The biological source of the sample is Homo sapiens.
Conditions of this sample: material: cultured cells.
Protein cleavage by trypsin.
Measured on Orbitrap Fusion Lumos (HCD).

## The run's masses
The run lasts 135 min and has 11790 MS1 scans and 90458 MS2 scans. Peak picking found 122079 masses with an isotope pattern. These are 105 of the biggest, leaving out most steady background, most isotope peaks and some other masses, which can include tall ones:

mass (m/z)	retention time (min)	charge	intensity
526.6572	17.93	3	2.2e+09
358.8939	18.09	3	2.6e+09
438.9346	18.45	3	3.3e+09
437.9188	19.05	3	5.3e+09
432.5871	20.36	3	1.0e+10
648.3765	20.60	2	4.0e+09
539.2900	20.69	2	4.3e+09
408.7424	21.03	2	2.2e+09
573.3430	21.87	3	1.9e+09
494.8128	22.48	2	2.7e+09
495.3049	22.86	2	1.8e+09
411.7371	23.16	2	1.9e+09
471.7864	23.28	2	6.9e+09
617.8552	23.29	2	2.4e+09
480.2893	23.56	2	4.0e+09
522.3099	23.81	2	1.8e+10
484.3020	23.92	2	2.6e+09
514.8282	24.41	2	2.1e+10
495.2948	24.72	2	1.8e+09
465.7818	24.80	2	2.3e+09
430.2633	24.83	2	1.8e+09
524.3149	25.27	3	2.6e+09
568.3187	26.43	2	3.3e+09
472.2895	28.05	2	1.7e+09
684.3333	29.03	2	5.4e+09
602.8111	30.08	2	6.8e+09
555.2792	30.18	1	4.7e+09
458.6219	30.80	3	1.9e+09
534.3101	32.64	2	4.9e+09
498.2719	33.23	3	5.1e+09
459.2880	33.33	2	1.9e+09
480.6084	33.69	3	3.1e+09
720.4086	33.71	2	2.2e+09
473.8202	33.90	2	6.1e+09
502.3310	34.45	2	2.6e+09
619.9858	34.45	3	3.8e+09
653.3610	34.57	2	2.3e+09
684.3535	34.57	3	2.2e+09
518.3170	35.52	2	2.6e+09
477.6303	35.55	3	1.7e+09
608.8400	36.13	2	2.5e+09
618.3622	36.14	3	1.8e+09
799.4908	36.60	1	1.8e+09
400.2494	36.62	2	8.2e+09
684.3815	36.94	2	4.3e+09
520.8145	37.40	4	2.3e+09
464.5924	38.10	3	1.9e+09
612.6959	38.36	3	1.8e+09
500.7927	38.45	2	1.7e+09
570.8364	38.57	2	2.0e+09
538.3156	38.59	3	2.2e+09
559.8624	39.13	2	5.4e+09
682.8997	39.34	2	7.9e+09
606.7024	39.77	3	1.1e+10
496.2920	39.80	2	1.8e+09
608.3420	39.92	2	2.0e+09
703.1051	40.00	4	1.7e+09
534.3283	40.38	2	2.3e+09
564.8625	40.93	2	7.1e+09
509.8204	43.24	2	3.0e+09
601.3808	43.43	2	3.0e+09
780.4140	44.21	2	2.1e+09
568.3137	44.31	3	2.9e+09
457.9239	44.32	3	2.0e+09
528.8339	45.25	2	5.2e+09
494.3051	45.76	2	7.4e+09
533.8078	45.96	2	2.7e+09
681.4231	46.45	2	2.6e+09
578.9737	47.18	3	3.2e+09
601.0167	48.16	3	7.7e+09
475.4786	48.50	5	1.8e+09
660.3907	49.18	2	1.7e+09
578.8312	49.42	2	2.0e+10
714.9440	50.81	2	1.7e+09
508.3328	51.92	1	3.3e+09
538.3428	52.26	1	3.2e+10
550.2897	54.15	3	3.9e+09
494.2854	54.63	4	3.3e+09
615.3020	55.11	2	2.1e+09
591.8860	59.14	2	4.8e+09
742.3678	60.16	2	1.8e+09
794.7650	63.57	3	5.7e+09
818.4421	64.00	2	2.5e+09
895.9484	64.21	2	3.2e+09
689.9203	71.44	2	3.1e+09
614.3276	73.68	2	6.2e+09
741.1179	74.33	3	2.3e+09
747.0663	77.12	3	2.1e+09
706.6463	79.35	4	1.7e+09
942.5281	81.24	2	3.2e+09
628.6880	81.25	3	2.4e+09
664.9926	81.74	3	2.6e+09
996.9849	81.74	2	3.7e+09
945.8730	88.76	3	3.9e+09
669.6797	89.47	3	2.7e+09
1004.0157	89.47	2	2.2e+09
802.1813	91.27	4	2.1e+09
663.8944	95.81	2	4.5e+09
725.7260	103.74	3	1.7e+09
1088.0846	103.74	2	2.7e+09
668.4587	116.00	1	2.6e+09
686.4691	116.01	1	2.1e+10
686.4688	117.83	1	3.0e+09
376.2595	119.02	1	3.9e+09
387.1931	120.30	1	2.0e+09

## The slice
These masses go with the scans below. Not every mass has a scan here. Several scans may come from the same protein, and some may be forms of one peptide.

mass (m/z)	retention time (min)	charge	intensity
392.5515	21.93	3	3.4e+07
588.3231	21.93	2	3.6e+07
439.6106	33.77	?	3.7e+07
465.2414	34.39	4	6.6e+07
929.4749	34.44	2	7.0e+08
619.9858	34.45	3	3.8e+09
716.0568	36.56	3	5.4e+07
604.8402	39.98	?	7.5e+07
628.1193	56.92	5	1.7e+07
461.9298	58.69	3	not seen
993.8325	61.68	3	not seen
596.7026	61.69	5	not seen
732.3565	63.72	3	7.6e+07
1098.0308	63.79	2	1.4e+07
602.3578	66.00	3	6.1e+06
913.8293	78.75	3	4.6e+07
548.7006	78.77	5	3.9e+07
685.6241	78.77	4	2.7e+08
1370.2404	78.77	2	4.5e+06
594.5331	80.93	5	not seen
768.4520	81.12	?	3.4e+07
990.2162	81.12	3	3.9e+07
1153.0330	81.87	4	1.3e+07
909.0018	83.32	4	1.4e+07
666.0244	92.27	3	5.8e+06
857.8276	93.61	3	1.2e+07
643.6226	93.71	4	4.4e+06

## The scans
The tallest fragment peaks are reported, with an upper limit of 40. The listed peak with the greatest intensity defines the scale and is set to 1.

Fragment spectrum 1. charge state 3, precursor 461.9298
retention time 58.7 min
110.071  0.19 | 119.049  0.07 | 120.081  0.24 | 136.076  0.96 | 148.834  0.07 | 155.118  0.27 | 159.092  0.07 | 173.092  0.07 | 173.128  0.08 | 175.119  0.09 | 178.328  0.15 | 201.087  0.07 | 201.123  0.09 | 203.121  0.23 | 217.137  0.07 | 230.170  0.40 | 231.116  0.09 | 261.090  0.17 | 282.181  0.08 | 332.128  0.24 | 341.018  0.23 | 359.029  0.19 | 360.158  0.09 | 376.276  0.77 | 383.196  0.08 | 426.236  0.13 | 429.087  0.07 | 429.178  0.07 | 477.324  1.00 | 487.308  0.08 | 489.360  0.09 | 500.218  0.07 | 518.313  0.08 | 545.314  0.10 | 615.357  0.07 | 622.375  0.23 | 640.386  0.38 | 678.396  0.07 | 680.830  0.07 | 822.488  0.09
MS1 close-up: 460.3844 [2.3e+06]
What each peak is:
ion	m/z
immonium Y	136.08
internal EA-CO	173.09
internal LS-CO	173.13
internal EA	201.09
internal LS	201.12
a2	203.12
intact tag	230.17
b2	231.12
internal ME	261.09
internal MEA	332.13
b3	360.16
y1	376.28
y2	477.32
y3-H2O	622.38
y3	640.39
y5-H2O	822.49
Shortlist:
1. VMEALSLYTK(+229.16)	0.99
Protein: Signal transducing adapter molecule 1 (STAM, Q92783)

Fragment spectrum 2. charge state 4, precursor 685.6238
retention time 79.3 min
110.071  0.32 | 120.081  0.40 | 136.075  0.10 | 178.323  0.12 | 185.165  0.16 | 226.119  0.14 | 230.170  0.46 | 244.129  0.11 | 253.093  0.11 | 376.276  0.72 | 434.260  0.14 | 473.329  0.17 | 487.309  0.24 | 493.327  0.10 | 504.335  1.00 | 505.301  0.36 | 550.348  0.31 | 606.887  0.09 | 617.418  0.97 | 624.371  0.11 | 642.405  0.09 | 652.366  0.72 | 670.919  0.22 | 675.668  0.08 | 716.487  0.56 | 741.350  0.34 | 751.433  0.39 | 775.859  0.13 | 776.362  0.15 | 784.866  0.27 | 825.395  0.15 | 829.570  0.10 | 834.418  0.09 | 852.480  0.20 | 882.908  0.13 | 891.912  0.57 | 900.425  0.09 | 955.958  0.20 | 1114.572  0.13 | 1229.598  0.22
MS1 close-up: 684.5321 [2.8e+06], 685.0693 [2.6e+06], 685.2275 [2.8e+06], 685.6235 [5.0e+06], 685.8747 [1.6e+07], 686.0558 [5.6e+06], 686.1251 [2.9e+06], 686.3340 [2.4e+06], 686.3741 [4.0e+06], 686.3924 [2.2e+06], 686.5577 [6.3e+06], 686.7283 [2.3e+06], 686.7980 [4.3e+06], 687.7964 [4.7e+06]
What each peak is:
ion	m/z
immonium H	110.07
immonium F	120.08
intact tag	230.17
internal DH	253.09
y1	376.28
y2-NH3	487.31
y2	504.34
y3	617.42
y4	716.49
y5	829.57
b15(2+)	955.96
Shortlist:
1. GFAFVTFDDHDSVDK(+229.16)IVIQK(+229.16)	0.90
Protein: Heterogeneous nuclear ribonucleoprotein A1 (HNRNPA1, P09651) (or a close relative)

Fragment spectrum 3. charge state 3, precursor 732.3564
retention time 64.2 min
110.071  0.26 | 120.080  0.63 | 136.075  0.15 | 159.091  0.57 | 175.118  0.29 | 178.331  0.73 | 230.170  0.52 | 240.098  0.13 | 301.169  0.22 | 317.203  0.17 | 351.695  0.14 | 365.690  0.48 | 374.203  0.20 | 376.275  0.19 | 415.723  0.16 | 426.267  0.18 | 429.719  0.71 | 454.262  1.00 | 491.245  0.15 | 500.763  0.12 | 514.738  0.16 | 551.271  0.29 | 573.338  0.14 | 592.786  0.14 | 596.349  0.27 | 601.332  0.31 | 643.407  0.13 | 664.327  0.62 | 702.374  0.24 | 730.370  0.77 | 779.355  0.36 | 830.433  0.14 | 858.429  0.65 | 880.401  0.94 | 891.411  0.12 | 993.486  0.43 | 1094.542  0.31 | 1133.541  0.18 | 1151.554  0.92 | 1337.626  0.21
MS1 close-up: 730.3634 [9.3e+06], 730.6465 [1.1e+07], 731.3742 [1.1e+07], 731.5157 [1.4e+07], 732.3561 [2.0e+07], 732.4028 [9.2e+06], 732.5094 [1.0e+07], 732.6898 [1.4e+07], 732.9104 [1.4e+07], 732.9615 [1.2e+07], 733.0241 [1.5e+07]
What each peak is:
ion	m/z
immonium H	110.07
immonium F	120.08
immonium W	159.09
y1	175.12
intact tag	230.17
b3(2+)	301.17
b1	317.20
b4(2+)	365.69
a2	426.27
b5(2+)	429.72
b2	454.26
b7(2+)	551.27
a3	573.34
b8-H2O(2+)	592.79
b3	601.33
y5	664.33
a4	702.37
b4	730.37
y6	779.36
a5	830.43
b5	858.43
y7	880.40
y8	993.49
y9	1094.54
y10-H2O	1133.54
y10	1151.55
y11	1337.63
Shortlist:
1. (+229.16)-SHFEQWGTLTDC(+57.02)VVMR	0.99
Protein: Heterogeneous nuclear ribonucleoprotein A1 (HNRNPA1, P09651) (or a close relative)

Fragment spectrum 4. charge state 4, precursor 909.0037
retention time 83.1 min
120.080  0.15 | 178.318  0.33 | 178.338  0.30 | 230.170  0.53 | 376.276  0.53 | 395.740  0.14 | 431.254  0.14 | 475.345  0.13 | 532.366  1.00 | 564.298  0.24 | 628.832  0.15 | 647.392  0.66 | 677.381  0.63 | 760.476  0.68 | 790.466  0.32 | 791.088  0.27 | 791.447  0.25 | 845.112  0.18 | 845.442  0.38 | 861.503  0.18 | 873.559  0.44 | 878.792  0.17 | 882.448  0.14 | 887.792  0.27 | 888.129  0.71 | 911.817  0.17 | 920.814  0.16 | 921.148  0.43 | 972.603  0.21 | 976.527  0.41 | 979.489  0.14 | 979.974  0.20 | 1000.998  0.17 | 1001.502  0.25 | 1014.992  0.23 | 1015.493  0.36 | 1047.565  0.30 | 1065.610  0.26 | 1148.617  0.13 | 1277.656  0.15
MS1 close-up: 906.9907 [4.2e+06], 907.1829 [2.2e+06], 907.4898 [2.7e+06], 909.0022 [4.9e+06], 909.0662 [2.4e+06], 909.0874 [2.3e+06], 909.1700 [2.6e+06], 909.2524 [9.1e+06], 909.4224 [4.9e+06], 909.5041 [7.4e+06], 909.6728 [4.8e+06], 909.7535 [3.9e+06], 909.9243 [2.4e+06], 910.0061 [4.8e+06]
What each peak is:
ion	m/z
intact tag	230.17
y1	376.28
y2	475.35
y3	532.37
b3	564.30
y4	647.39
b4	677.38
y5	760.48
b5	790.47
b19(3+)	845.11
b19(3+) iso1	845.44
b6	861.50
y6	873.56
b20(3+)	887.79
b20(3+) iso1	888.13
b21(3+)	920.81
b21(3+) iso1	921.15
b7	976.53
b8	1047.57
b9	1148.62
b10	1277.66
Shortlist:
1. (+229.16)-NYGILADATEQVGQHK(+229.16)DAYQVILDGVK(+229.16)	0.99
Protein: Apoptosis inhibitor 5 (API5, Q9BZZ5)

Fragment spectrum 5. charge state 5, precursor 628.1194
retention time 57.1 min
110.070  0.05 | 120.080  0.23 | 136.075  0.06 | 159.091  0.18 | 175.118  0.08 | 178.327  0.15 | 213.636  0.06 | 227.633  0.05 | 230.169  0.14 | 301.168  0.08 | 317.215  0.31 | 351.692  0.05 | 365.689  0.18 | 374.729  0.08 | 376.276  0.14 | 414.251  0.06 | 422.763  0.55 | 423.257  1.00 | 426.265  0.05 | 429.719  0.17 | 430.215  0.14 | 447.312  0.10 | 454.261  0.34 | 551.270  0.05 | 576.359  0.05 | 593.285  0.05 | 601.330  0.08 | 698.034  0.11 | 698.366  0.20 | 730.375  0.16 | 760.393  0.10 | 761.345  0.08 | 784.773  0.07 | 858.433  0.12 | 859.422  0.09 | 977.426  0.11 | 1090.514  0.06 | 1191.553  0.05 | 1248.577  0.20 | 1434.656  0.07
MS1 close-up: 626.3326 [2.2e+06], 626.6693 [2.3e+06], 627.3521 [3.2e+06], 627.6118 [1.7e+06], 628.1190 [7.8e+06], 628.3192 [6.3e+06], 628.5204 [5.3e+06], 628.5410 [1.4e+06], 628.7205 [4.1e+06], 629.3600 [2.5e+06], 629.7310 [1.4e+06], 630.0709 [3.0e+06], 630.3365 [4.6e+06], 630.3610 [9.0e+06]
Relative to scan 3, the neutral mass is about 941.51 Da heavier. Recurring here: scan 3's b3, b3(2+), b4, b4(2+), b5, b5(2+), b7(2+) and y1.
What each peak is:
ion	m/z
immonium H	110.07
immonium F	120.08
immonium W	159.09
y1	175.12
b2(2+)	227.63
intact tag	230.17
b3(2+)	301.17
y3(2+)	317.22
b4(2+)	365.69
y4(2+)	374.73
y5-H2O(2+)	414.25
y5(2+)	423.26
a2	426.27
b5(2+)	429.72
b2	454.26
b7(2+)	551.27
b8-NH3(2+)	593.29
b3	601.33
y16(3+)	698.37
b4	730.38
y17(3+)	760.39
b5	858.43
Shortlist:
1. (+229.16)-SHFEQWGTLTDC(+57.02)VVMRDPN(+0.98)TK(+229.16)R	0.80
2. something unlisted	0.20
Protein: Heterogeneous nuclear ribonucleoprotein A1 (HNRNPA1, P09651) (or a close relative), if the peptide is right

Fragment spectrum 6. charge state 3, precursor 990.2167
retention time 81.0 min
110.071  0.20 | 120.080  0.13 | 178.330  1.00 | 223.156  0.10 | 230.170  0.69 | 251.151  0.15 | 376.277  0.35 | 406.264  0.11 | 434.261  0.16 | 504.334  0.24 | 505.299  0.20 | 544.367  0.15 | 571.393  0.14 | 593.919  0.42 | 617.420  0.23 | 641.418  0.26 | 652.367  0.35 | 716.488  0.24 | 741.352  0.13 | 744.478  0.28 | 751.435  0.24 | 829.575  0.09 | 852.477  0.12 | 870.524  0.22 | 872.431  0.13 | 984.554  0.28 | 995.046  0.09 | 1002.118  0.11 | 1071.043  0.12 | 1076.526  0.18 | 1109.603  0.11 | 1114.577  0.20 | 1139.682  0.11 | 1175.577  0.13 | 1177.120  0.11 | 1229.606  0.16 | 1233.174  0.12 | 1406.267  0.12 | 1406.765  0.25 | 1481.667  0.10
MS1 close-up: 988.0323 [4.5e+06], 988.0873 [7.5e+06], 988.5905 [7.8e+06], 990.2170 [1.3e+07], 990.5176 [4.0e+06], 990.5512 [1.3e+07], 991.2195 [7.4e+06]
Relative to scan 2, the neutral mass is about 229.16 Da heavier. Recurring here: scan 2's y1, y2, y3, y4 and y5.
What each peak is:
ion	m/z
immonium H	110.07
immonium F	120.08
intact tag	230.17
y1	376.28
a2	406.26
b2	434.26
y2	504.33
b3	505.30
y6(2+)	593.92
y3	617.42
b4	652.37
y4	716.49
b11(2+)	741.35
y9(2+)	744.48
b5	751.44
y5	829.58
b6	852.48
y11(2+)	870.52
precursor-NH3(3+)	984.55
y15(2+)	1109.60
b8	1114.58
b9	1229.61
b18(2+)	1233.17
Shortlist:
1. (+229.16)-GFAFVTFDDHDSVDK(+229.16)IVIQK(+229.16)	0.99
Protein: Heterogeneous nuclear ribonucleoprotein A1 (HNRNPA1, P09651) (or a close relative)

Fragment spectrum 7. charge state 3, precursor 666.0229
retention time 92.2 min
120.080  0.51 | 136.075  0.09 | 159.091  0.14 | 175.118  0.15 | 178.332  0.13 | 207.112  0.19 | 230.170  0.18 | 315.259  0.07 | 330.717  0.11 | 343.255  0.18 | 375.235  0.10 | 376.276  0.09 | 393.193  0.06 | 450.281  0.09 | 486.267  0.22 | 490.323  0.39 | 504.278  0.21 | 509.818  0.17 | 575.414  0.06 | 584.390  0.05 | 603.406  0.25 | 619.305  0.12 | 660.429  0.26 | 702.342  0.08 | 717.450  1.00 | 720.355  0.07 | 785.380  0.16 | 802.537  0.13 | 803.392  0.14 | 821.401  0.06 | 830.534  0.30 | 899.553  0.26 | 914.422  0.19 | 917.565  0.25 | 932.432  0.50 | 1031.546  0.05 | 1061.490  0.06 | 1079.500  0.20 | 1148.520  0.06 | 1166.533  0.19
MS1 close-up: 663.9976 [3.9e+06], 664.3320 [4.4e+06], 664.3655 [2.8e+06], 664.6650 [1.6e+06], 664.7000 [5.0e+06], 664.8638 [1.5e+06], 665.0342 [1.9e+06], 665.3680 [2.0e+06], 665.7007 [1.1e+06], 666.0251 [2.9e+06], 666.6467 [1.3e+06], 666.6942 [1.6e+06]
What each peak is: no assignments
Shortlist: not identified

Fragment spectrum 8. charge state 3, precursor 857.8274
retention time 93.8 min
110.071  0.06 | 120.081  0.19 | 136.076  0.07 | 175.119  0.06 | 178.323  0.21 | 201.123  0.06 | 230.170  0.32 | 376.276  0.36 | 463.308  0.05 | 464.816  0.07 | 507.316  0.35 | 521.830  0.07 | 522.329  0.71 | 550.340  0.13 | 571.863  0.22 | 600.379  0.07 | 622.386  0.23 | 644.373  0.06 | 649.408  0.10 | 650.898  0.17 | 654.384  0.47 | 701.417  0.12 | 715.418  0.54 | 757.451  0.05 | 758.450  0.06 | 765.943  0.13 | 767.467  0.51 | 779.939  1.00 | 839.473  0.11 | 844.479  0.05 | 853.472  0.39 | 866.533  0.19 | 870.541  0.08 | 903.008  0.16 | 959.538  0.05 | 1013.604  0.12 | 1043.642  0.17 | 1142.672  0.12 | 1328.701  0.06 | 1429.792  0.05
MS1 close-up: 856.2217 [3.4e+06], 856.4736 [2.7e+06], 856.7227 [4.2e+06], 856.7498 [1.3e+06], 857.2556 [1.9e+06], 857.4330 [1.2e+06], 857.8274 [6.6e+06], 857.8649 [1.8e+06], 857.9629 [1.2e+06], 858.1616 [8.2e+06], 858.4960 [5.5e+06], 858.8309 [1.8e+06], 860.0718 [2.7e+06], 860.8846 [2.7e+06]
What each peak is:
ion	m/z
immonium F	120.08
internal VT	201.12
intact tag	230.17
y1	376.28
b4(2+)	464.82
y2	507.32
b5(2+)	522.33
b6(2+)	571.86
b7(2+)	622.39
b8(2+)	650.90
y3	654.38
b9(2+)	715.42
y4	767.47
b10(2+)	779.94
b11(2+)	853.47
y5	866.53
b12(2+)	903.01
y6	1013.60
b5	1043.64
y9	1328.70
Shortlist:
1. (+229.16)-K(+229.16)VLEDVTGEEFVLFMK(+229.16)	0.99
Protein: Apoptosis inhibitor 5 (API5, Q9BZZ5)

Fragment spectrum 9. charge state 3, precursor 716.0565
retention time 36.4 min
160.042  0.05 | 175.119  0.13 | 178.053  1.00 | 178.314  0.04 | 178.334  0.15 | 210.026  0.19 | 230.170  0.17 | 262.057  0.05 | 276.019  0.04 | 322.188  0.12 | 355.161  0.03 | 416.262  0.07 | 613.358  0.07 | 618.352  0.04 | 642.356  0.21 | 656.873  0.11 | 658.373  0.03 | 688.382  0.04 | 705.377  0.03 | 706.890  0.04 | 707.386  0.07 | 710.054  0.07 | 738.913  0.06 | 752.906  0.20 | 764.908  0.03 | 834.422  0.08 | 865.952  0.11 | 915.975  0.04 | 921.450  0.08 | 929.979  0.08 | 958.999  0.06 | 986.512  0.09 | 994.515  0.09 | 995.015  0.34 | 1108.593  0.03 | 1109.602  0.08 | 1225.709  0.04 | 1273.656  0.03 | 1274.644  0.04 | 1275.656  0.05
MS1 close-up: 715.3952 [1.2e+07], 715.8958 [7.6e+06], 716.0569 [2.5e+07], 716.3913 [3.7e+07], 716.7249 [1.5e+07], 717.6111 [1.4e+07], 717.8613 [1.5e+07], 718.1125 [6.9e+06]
What each peak is:
ion	m/z
y1	175.12
intact tag	230.17
internal PEQ	355.16
y3	416.26
y8(2+)	613.36
b3	618.35
y5	642.36
y9(2+)	656.87
y13(3+)	658.37
b8(2+)	688.38
b4	705.38
precursor-H2O(3+)	710.05
b9(2+)	752.91
y11(2+)	764.91
b5	834.42
b11(2+)	865.95
b6	921.45
b12(2+)	929.98
b13(2+)	986.51
y8	1225.71
Shortlist:
1. (+42.01)-MSK(+229.16)SESPK(+229.16)EPEQLR	0.99
Protein: Heterogeneous nuclear ribonucleoprotein A1 (HNRNPA1, P09651) (or a close relative)

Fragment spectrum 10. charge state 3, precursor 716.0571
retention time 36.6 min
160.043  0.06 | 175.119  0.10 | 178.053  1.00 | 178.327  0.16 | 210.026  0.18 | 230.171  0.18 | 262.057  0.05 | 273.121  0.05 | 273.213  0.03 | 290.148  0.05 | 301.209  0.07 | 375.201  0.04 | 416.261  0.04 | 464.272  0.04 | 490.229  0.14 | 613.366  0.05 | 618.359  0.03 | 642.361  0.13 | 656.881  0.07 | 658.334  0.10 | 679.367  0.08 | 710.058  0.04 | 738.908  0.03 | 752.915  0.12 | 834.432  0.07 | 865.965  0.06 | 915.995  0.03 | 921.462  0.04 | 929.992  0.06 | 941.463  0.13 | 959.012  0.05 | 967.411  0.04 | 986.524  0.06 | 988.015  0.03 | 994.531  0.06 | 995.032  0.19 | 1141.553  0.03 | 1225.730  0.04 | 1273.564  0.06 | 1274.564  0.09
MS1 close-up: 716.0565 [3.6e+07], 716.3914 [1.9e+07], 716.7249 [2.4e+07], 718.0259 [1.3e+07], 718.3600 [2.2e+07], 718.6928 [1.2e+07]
Same precursor as scan 9 and at about the same time. Shared peaks include that scan's b12(2+), b13(2+), y1, y3, y5, y8, y8(2+) and y9(2+).
What each peak is:
ion	m/z
y1	175.12
intact tag	230.17
y3	416.26
y8(2+)	613.37
b3	618.36
y5	642.36
y9(2+)	656.88
precursor-H2O(3+)	710.06
b9(2+)	752.92
b5	834.43
b11(2+)	865.97
b6	921.46
b12(2+)	929.99
b13(2+)	986.52
y8	1225.73
Shortlist:
1. (+42.01)-MSK(+229.16)SESPK(+229.16)EPEQLR	0.99
Protein: Heterogeneous nuclear ribonucleoprotein A1 (HNRNPA1, P09651) (or a close relative)

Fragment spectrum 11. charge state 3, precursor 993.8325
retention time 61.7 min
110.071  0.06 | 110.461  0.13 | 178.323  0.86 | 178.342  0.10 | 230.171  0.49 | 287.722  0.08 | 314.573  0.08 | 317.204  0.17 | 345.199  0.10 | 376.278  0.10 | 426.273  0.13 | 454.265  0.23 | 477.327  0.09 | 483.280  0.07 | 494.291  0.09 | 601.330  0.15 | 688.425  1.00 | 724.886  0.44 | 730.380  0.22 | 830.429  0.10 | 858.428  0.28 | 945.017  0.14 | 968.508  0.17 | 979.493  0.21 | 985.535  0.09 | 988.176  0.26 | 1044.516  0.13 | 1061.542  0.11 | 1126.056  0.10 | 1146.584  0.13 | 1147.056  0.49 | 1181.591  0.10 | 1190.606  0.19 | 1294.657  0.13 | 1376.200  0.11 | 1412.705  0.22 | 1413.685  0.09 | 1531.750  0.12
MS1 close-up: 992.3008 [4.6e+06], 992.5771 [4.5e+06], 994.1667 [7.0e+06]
Compared with scan 3, the neutral mass is about 784.43 Da heavier. The peaks in common include scan 3's b1, b2, b3, b4 and b5.
What each peak is:
ion	m/z
immonium H	110.07
intact tag	230.17
b1	317.20
y1	376.28
a2	426.27
b2	454.27
y2	477.33
b3	601.33
y4	688.43
y10(2+)	724.89
b4	730.38
b5	858.43
y15(2+)	968.51
b6	1044.52
y16(2+)	1061.54
y18-NH3(2+)	1181.59
b11	1531.75
Shortlist:
1. (+229.16)-SHFEQWGTLTDC(+57.02)VVMRDPNTK(+229.16)	0.99
Protein: Heterogeneous nuclear ribonucleoprotein A1 (HNRNPA1, P09651) (or a close relative)

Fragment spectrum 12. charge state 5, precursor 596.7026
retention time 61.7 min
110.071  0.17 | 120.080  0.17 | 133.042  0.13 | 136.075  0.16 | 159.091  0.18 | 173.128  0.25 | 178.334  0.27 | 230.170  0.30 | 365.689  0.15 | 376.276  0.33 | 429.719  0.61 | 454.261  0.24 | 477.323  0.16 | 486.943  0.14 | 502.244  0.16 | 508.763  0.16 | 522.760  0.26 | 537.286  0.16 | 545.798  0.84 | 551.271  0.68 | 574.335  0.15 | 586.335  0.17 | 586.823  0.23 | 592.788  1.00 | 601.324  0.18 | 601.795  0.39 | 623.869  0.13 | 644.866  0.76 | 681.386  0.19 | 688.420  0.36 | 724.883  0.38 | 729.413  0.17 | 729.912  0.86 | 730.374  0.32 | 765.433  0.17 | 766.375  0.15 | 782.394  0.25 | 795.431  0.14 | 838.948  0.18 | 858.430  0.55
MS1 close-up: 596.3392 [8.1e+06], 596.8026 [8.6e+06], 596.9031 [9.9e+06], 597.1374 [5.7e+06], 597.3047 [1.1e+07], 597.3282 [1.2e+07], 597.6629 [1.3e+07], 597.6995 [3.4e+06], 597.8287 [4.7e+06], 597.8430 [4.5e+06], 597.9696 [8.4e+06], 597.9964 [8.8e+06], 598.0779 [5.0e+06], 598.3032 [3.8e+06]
The same neutral mass as scan 11, at another charge and at about the same time. Recurring here: that scan's b2, b3, b4, b5, y1, y2, y4 and y10(2+).
What each peak is:
ion	m/z
immonium H	110.07
immonium F	120.08
immonium C(cam)	133.04
immonium W	159.09
intact tag	230.17
b4(2+)	365.69
y1	376.28
b5(2+)	429.72
b2	454.26
y2	477.32
internal VMRD	502.24
b6(2+)	522.76
y7-NH3(2+)	537.29
y7(2+)	545.80
b7(2+)	551.27
y3-NH3	574.34
y8-NH3(2+)	586.82
b8-H2O(2+)	592.79
b3	601.32
b8(2+)	601.80
y9(2+)	644.87
y4	688.42
y10(2+)	724.88
b4	730.37
b11(2+)	766.38
y11(2+)	782.39
b5	858.43
Shortlist:
1. (+229.16)-SHFEQWGTLTDC(+57.02)VVMRDPNTK(+229.16)	0.99
Protein: Heterogeneous nuclear ribonucleoprotein A1 (HNRNPA1, P09651) (or a close relative)

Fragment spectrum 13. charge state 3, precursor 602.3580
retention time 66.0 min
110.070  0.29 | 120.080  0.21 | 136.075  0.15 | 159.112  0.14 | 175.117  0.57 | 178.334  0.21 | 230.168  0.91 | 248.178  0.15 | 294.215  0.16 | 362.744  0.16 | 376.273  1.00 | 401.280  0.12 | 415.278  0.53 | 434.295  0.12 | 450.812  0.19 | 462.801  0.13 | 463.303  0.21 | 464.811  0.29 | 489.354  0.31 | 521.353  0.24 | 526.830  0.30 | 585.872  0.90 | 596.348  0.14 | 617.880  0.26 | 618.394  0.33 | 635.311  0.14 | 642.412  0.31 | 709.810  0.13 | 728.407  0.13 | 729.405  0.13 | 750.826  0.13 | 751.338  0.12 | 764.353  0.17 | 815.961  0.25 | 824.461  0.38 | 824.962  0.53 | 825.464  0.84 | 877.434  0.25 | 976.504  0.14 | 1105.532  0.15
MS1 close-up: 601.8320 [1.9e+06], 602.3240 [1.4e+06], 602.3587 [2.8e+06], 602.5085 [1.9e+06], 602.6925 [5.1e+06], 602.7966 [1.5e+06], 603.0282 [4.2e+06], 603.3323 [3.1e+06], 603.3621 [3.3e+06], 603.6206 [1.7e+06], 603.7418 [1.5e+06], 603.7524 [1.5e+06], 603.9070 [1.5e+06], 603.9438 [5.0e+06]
What each peak is:
ion	m/z
y1	175.12
intact tag	230.17
b1(2+)	294.22
b3(2+)	415.28
b4(2+)	464.81
b5(2+)	521.35
b6(2+)	585.87
precursor-H2O(3+)	596.35
y5	635.31
b7(2+)	642.41
y6	764.35
y7	877.43
y8	976.50
Shortlist:
1. (+229.16)-K(+229.16)IEVIEIMTDR	0.99
Protein: Heterogeneous nuclear ribonucleoprotein A1 (HNRNPA1, P09651) (or a close relative)

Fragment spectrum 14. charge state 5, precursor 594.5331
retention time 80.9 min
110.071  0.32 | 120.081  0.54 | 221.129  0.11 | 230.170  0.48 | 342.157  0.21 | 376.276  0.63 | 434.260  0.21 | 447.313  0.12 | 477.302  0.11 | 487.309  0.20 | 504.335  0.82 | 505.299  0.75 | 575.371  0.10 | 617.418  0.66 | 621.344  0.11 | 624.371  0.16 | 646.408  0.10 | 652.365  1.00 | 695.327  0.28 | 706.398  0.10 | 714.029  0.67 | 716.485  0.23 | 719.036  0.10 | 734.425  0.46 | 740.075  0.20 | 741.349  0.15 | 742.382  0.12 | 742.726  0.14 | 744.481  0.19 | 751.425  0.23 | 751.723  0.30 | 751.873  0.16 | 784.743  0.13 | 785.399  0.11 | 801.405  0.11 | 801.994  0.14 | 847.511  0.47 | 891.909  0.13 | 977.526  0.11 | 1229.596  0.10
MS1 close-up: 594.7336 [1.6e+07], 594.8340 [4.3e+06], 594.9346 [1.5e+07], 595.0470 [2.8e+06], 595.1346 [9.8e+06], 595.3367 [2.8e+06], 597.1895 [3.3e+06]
The same neutral mass as scan 6, in a different charge state and at about the same time. Shared peaks include scan 6's b4, b9, b11(2+), y1, y2, y3, y4 and y9(2+).
What each peak is:
ion	m/z
immonium H	110.07
immonium F	120.08
intact tag	230.17
y1	376.28
b2	434.26
a3	477.30
y2-NH3	487.31
y2	504.34
b3	505.30
y3	617.42
a4	624.37
b4	652.37
y14(3+)	706.40
b15(3+)	714.03
y4	716.49
y15(3+)	740.08
b11(2+)	741.35
y9(2+)	744.48
b16(3+)	751.72
b17(3+)	784.74
y10(2+)	801.99
b14(2+)	891.91
b9	1229.60
Shortlist:
1. (+229.16)-GFAFVTFDDHDSVDK(+229.16)IVIQK(+229.16)	0.99
Protein: Heterogeneous nuclear ribonucleoprotein A1 (HNRNPA1, P09651) (or a close relative)

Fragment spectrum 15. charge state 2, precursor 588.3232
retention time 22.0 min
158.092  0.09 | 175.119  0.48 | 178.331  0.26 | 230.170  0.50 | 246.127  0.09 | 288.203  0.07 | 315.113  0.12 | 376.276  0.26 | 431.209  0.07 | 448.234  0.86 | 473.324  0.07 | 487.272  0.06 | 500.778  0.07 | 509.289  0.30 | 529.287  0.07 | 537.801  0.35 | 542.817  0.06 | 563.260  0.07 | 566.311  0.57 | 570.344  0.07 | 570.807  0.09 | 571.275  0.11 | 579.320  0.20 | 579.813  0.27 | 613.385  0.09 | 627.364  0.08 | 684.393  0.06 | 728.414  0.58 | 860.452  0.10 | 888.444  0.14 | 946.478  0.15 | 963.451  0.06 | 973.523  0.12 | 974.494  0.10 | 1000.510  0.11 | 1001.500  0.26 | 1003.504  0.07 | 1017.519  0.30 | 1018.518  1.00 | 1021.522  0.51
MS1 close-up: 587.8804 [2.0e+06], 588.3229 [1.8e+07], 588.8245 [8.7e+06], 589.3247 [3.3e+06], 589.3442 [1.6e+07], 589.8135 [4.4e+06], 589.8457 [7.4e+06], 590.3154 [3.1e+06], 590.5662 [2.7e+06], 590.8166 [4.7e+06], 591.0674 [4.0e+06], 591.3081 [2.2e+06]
What each peak is:
ion	m/z
y1-NH3	158.09
y1	175.12
intact tag	230.17
y2	288.20
y3-NH3	431.21
y3	448.23
y6-NH3(2+)	500.78
y6(2+)	509.29
y7-NH3(2+)	529.29
y7(2+)	537.80
y4	563.26
internal PK(+229.16)D	570.34
precursor-H2O(2+)	579.32
precursor-NH3(2+)	579.81
b4	613.39
internal GPK(+229.16)D	627.36
b5	728.41
a6	860.45
b6	888.44
Shortlist:
1. TGPK(+229.16)DC(+57.02)LR	0.99
Protein: Signal transducing adapter molecule 1 (STAM, Q92783)

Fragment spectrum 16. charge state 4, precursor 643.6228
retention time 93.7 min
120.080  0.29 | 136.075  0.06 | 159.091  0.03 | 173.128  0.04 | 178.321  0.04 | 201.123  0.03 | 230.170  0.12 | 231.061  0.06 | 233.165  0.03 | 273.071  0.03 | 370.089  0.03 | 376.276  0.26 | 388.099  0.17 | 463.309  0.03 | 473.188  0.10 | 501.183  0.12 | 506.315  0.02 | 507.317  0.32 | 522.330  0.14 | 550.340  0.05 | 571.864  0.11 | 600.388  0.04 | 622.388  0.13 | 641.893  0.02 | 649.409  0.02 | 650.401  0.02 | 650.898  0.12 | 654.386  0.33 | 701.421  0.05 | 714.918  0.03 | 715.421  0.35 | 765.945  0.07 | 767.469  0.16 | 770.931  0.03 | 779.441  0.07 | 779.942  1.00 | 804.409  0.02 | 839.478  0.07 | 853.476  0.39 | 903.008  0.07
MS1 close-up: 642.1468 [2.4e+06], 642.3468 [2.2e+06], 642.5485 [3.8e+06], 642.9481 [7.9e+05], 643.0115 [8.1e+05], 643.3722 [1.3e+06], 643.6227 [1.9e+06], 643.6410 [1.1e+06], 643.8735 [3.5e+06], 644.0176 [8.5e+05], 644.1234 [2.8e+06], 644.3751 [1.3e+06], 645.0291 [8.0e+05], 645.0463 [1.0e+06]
The same neutral mass as scan 8, at another charge and at about the same time. The peaks in common include scan 8's b9(2+), b10(2+), b11(2+), b12(2+), y1, y2, y3 and y4.
What each peak is:
ion	m/z
immonium F	120.08
internal VT-CO	173.13
internal VT	201.12
intact tag	230.17
y1	376.28
y2	507.32
b5(2+)	522.33
b6(2+)	571.86
b7(2+)	622.39
b8-H2O(2+)	641.89
b8(2+)	650.90
y3	654.39
b9(2+)	715.42
y4	767.47
b10-H2O(2+)	770.93
b10(2+)	779.94
b11(2+)	853.48
b12(2+)	903.01
Shortlist:
1. (+229.16)-K(+229.16)VLEDVTGEEFVLFMK(+229.16)	0.99
Protein: Apoptosis inhibitor 5 (API5, Q9BZZ5)

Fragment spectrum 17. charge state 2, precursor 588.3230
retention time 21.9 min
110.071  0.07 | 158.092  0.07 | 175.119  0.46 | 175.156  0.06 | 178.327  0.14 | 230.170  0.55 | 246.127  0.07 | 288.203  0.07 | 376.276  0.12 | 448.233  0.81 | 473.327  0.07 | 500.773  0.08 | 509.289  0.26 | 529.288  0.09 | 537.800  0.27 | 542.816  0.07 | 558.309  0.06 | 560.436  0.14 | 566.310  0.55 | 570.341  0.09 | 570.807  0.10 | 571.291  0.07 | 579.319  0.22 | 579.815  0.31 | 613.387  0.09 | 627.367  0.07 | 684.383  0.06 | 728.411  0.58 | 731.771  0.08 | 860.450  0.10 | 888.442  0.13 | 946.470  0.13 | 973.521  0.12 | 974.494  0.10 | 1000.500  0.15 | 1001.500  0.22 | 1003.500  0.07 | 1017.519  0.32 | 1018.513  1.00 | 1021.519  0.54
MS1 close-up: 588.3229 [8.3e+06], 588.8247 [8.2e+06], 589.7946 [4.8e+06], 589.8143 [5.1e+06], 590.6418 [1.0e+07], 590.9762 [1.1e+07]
Same precursor as scan 15 and at about the same time. Recurring here: scan 15's b4, b5, b6, y1, y2, y3, y6(2+) and y7(2+).
What each peak is:
ion	m/z
y1-NH3	158.09
y1	175.12
intact tag	230.17
y2	288.20
y3	448.23
y6-NH3(2+)	500.77
y6(2+)	509.29
y7-NH3(2+)	529.29
y7(2+)	537.80
internal PK(+229.16)D	570.34
precursor-H2O(2+)	579.32
precursor-NH3(2+)	579.82
b4	613.39
internal GPK(+229.16)D	627.37
b5	728.41
a6	860.45
b6	888.44
Shortlist:
1. TGPK(+229.16)DC(+57.02)LR	0.99
Protein: Signal transducing adapter molecule 1 (STAM, Q92783)

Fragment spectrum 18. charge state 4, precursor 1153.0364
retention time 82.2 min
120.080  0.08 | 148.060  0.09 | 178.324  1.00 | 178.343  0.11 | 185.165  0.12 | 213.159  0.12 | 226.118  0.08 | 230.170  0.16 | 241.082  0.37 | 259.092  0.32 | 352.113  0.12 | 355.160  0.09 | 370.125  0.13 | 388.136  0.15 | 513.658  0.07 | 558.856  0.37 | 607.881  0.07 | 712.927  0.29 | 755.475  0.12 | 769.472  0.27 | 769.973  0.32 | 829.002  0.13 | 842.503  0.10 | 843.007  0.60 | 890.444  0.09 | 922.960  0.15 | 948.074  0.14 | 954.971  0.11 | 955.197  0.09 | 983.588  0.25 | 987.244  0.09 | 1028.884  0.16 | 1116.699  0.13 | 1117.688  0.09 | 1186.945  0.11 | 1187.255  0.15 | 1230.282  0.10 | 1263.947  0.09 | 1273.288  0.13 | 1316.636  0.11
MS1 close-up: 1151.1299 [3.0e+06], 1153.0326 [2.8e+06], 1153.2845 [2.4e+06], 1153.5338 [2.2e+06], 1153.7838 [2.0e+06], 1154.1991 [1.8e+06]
What each peak is: no assignments
Shortlist: not identified

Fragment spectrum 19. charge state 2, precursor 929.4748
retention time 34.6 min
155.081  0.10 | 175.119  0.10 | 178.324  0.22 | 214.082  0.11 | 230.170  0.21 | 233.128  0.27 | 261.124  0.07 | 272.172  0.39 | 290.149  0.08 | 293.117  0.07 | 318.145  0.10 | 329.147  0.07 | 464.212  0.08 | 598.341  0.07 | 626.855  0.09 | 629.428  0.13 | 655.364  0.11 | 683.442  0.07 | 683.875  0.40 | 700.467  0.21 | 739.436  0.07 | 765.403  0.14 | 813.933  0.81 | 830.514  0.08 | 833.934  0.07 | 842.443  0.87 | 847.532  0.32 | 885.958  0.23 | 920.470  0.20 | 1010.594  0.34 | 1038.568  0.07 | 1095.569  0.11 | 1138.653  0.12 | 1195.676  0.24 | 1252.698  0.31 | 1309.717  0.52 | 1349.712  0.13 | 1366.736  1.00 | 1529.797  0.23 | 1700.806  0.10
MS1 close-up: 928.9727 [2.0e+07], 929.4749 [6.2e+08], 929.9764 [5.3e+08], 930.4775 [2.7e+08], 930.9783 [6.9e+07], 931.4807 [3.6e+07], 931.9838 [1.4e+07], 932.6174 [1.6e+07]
What each peak is:
ion	m/z
internal GP	155.08
y1	175.12
b3-H2O	214.08
intact tag	230.17
internal PY-CO	233.13
internal PY	261.12
y2	272.17
internal GPY	318.15
b4	329.15
y8(2+)	598.34
y9(2+)	626.86
y3	629.43
y10(2+)	655.36
y4-NH3	683.44
y11(2+)	683.88
y4	700.47
internal YFAK(+229.16)	739.44
y12(2+)	765.40
y13(2+)	813.93
y5-NH3	830.51
y14-NH3(2+)	833.93
y14(2+)	842.44
y5	847.53
y15(2+)	885.96
precursor-H2O(2+)	920.47
y6	1010.59
y7	1138.65
y8	1195.68
y9	1252.70
y10	1309.72
y11-NH3	1349.71
y11	1366.74
y12	1529.80
Shortlist:
1. SSGPYGGGGQYFAK(+229.16)PR	0.99
Protein: Heterogeneous nuclear ribonucleoprotein A1 (HNRNPA1, P09651)

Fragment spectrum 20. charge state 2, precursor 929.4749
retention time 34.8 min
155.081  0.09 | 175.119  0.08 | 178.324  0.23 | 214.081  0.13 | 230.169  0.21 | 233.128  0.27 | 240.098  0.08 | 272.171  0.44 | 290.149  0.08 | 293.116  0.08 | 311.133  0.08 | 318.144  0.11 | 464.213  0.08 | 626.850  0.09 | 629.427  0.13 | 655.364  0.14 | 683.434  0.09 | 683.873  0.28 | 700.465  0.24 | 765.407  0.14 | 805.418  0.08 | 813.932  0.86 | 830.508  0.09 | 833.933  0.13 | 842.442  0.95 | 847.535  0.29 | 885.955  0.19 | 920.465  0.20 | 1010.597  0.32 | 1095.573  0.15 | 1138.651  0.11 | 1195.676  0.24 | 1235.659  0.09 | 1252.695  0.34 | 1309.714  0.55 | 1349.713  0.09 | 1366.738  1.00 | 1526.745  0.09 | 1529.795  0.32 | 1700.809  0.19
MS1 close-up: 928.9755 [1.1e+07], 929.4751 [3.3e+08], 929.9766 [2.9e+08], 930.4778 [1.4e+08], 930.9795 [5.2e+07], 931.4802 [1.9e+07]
Same precursor as scan 19 and at about the same time. The peaks in common include that scan's y10(2+), y11, y11(2+), y12, y12(2+), y13(2+), y14(2+) and y15(2+).
What each peak is:
ion	m/z
internal GP	155.08
y1	175.12
b3-H2O	214.08
intact tag	230.17
y2	272.17
b4-H2O	311.13
internal GPY	318.14
y9(2+)	626.85
y3	629.43
y10(2+)	655.36
y4-NH3	683.43
y11(2+)	683.87
y4	700.47
y12(2+)	765.41
y13-NH3(2+)	805.42
y13(2+)	813.93
y5-NH3	830.51
y14-NH3(2+)	833.93
y14(2+)	842.44
y5	847.54
y15(2+)	885.96
precursor-H2O(2+)	920.47
y6	1010.60
y7	1138.65
y8	1195.68
y9-NH3	1235.66
y9	1252.70
y10	1309.71
y11-NH3	1349.71
y11	1366.74
y12	1529.80
Shortlist:
1. SSGPYGGGGQYFAK(+229.16)PR	0.99
Protein: Heterogeneous nuclear ribonucleoprotein A1 (HNRNPA1, P09651)

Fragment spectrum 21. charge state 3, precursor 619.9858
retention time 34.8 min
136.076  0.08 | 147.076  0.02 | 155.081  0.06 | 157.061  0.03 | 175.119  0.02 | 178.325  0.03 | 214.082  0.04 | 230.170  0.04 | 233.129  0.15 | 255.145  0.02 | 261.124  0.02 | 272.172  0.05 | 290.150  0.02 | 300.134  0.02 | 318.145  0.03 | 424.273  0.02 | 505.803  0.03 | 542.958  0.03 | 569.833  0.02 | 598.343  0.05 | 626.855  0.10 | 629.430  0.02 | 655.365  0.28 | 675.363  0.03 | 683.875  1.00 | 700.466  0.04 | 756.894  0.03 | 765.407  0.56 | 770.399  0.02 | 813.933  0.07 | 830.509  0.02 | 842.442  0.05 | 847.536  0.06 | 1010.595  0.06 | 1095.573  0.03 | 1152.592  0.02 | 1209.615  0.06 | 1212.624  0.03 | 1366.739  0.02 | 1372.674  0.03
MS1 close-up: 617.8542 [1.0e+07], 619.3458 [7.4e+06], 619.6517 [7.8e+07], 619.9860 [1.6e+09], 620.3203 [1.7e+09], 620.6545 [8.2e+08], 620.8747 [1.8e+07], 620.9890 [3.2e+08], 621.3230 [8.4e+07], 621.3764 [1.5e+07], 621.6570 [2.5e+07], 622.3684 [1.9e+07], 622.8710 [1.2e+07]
Same neutral mass as scan 20, in a different charge state and at about the same time. Shared peaks include scan 20's y6, y9(2+), y10(2+), y11, y11(2+), y12(2+), y13(2+) and y14(2+).
What each peak is:
ion	m/z
immonium Y	136.08
a2	147.08
internal GP	155.08
b2-H2O	157.06
y1	175.12
b3-H2O	214.08
intact tag	230.17
internal PY-CO	233.13
y2-NH3	255.15
internal PY	261.12
y2	272.17
internal GPY	318.15
y5(2+)	424.27
y6(2+)	505.80
y13(3+)	542.96
y7(2+)	569.83
y8(2+)	598.34
y9(2+)	626.86
y3	629.43
y10(2+)	655.37
y11-NH3(2+)	675.36
y11(2+)	683.88
y4	700.47
y12-NH3(2+)	756.89
y12(2+)	765.41
y13(2+)	813.93
y5-NH3	830.51
y14(2+)	842.44
y5	847.54
y6	1010.60
y11	1366.74
Shortlist:
1. SSGPYGGGGQYFAK(+229.16)PR	0.99
Protein: Heterogeneous nuclear ribonucleoprotein A1 (HNRNPA1, P09651)

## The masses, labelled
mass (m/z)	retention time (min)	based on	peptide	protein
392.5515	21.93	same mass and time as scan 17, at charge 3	TGPK(+229.16)DC(+57.02)LR	STAM
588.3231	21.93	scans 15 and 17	TGPK(+229.16)DC(+57.02)LR	STAM
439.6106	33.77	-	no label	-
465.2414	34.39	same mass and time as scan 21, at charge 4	SSGPYGGGGQYFAK(+229.16)PR	HNRNPA1
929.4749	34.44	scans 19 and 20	SSGPYGGGGQYFAK(+229.16)PR	HNRNPA1
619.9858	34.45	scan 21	SSGPYGGGGQYFAK(+229.16)PR	HNRNPA1
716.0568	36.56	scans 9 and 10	(+42.01)-MSK(+229.16)SESPK(+229.16)EPEQLR	HNRNPA1 (or a close relative)
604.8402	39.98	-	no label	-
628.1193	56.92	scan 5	(+229.16)-SHFEQWGTLTDC(+57.02)VVMRDPN(+0.98)TK(+229.16)R (uncertain)	HNRNPA1 (or a close relative), if the peptide is right
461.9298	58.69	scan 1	VMEALSLYTK(+229.16)	STAM
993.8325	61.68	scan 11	(+229.16)-SHFEQWGTLTDC(+57.02)VVMRDPNTK(+229.16)	HNRNPA1 (or a close relative)
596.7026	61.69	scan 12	(+229.16)-SHFEQWGTLTDC(+57.02)VVMRDPNTK(+229.16)	HNRNPA1 (or a close relative)
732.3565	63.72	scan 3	(+229.16)-SHFEQWGTLTDC(+57.02)VVMR	HNRNPA1 (or a close relative)
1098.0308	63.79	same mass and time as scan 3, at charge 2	(+229.16)-SHFEQWGTLTDC(+57.02)VVMR	HNRNPA1 (or a close relative)
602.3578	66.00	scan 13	(+229.16)-K(+229.16)IEVIEIMTDR	HNRNPA1 (or a close relative)
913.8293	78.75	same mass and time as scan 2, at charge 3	GFAFVTFDDHDSVDK(+229.16)IVIQK(+229.16)	HNRNPA1 (or a close relative)
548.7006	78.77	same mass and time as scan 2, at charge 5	GFAFVTFDDHDSVDK(+229.16)IVIQK(+229.16)	HNRNPA1 (or a close relative)
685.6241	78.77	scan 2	GFAFVTFDDHDSVDK(+229.16)IVIQK(+229.16)	HNRNPA1 (or a close relative)
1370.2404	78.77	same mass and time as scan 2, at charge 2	GFAFVTFDDHDSVDK(+229.16)IVIQK(+229.16)	HNRNPA1 (or a close relative)
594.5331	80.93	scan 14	(+229.16)-GFAFVTFDDHDSVDK(+229.16)IVIQK(+229.16)	HNRNPA1 (or a close relative)
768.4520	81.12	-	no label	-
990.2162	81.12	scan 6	(+229.16)-GFAFVTFDDHDSVDK(+229.16)IVIQK(+229.16)	HNRNPA1 (or a close relative)
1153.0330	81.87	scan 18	no label	-
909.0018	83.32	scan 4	(+229.16)-NYGILADATEQVGQHK(+229.16)DAYQVILDGVK(+229.16)	API5
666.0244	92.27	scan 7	no label	-
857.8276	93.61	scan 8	(+229.16)-K(+229.16)VLEDVTGEEFVLFMK(+229.16)	API5
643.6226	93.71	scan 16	(+229.16)-K(+229.16)VLEDVTGEEFVLFMK(+229.16)	API5

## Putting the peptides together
- Scans 1, 15 and 17: 2 peptides of Signal transducing adapter molecule 1 (STAM, Q92783). These scans cover residues 41-48 and 364-373 of its 540 residues.
- Scans 2, 3, 6, 9, 10, 11, 12, 13, 14, 19, 20 and 21: 6 peptides of Heterogeneous nuclear ribonucleoprotein A1 (HNRNPA1, P09651). These scans cover residues 1-14, 32-52, 130-140, 147-166 and 337-352 of its 372 residues. 5 of the peptides could also come from a close relative. Scan 5 may belong here too.
- Scans 4, 8 and 16: 2 peptides of Apoptosis inhibitor 5 (API5, Q9BZZ5). These scans cover residues 10-36 and 181-196 of its 524 residues.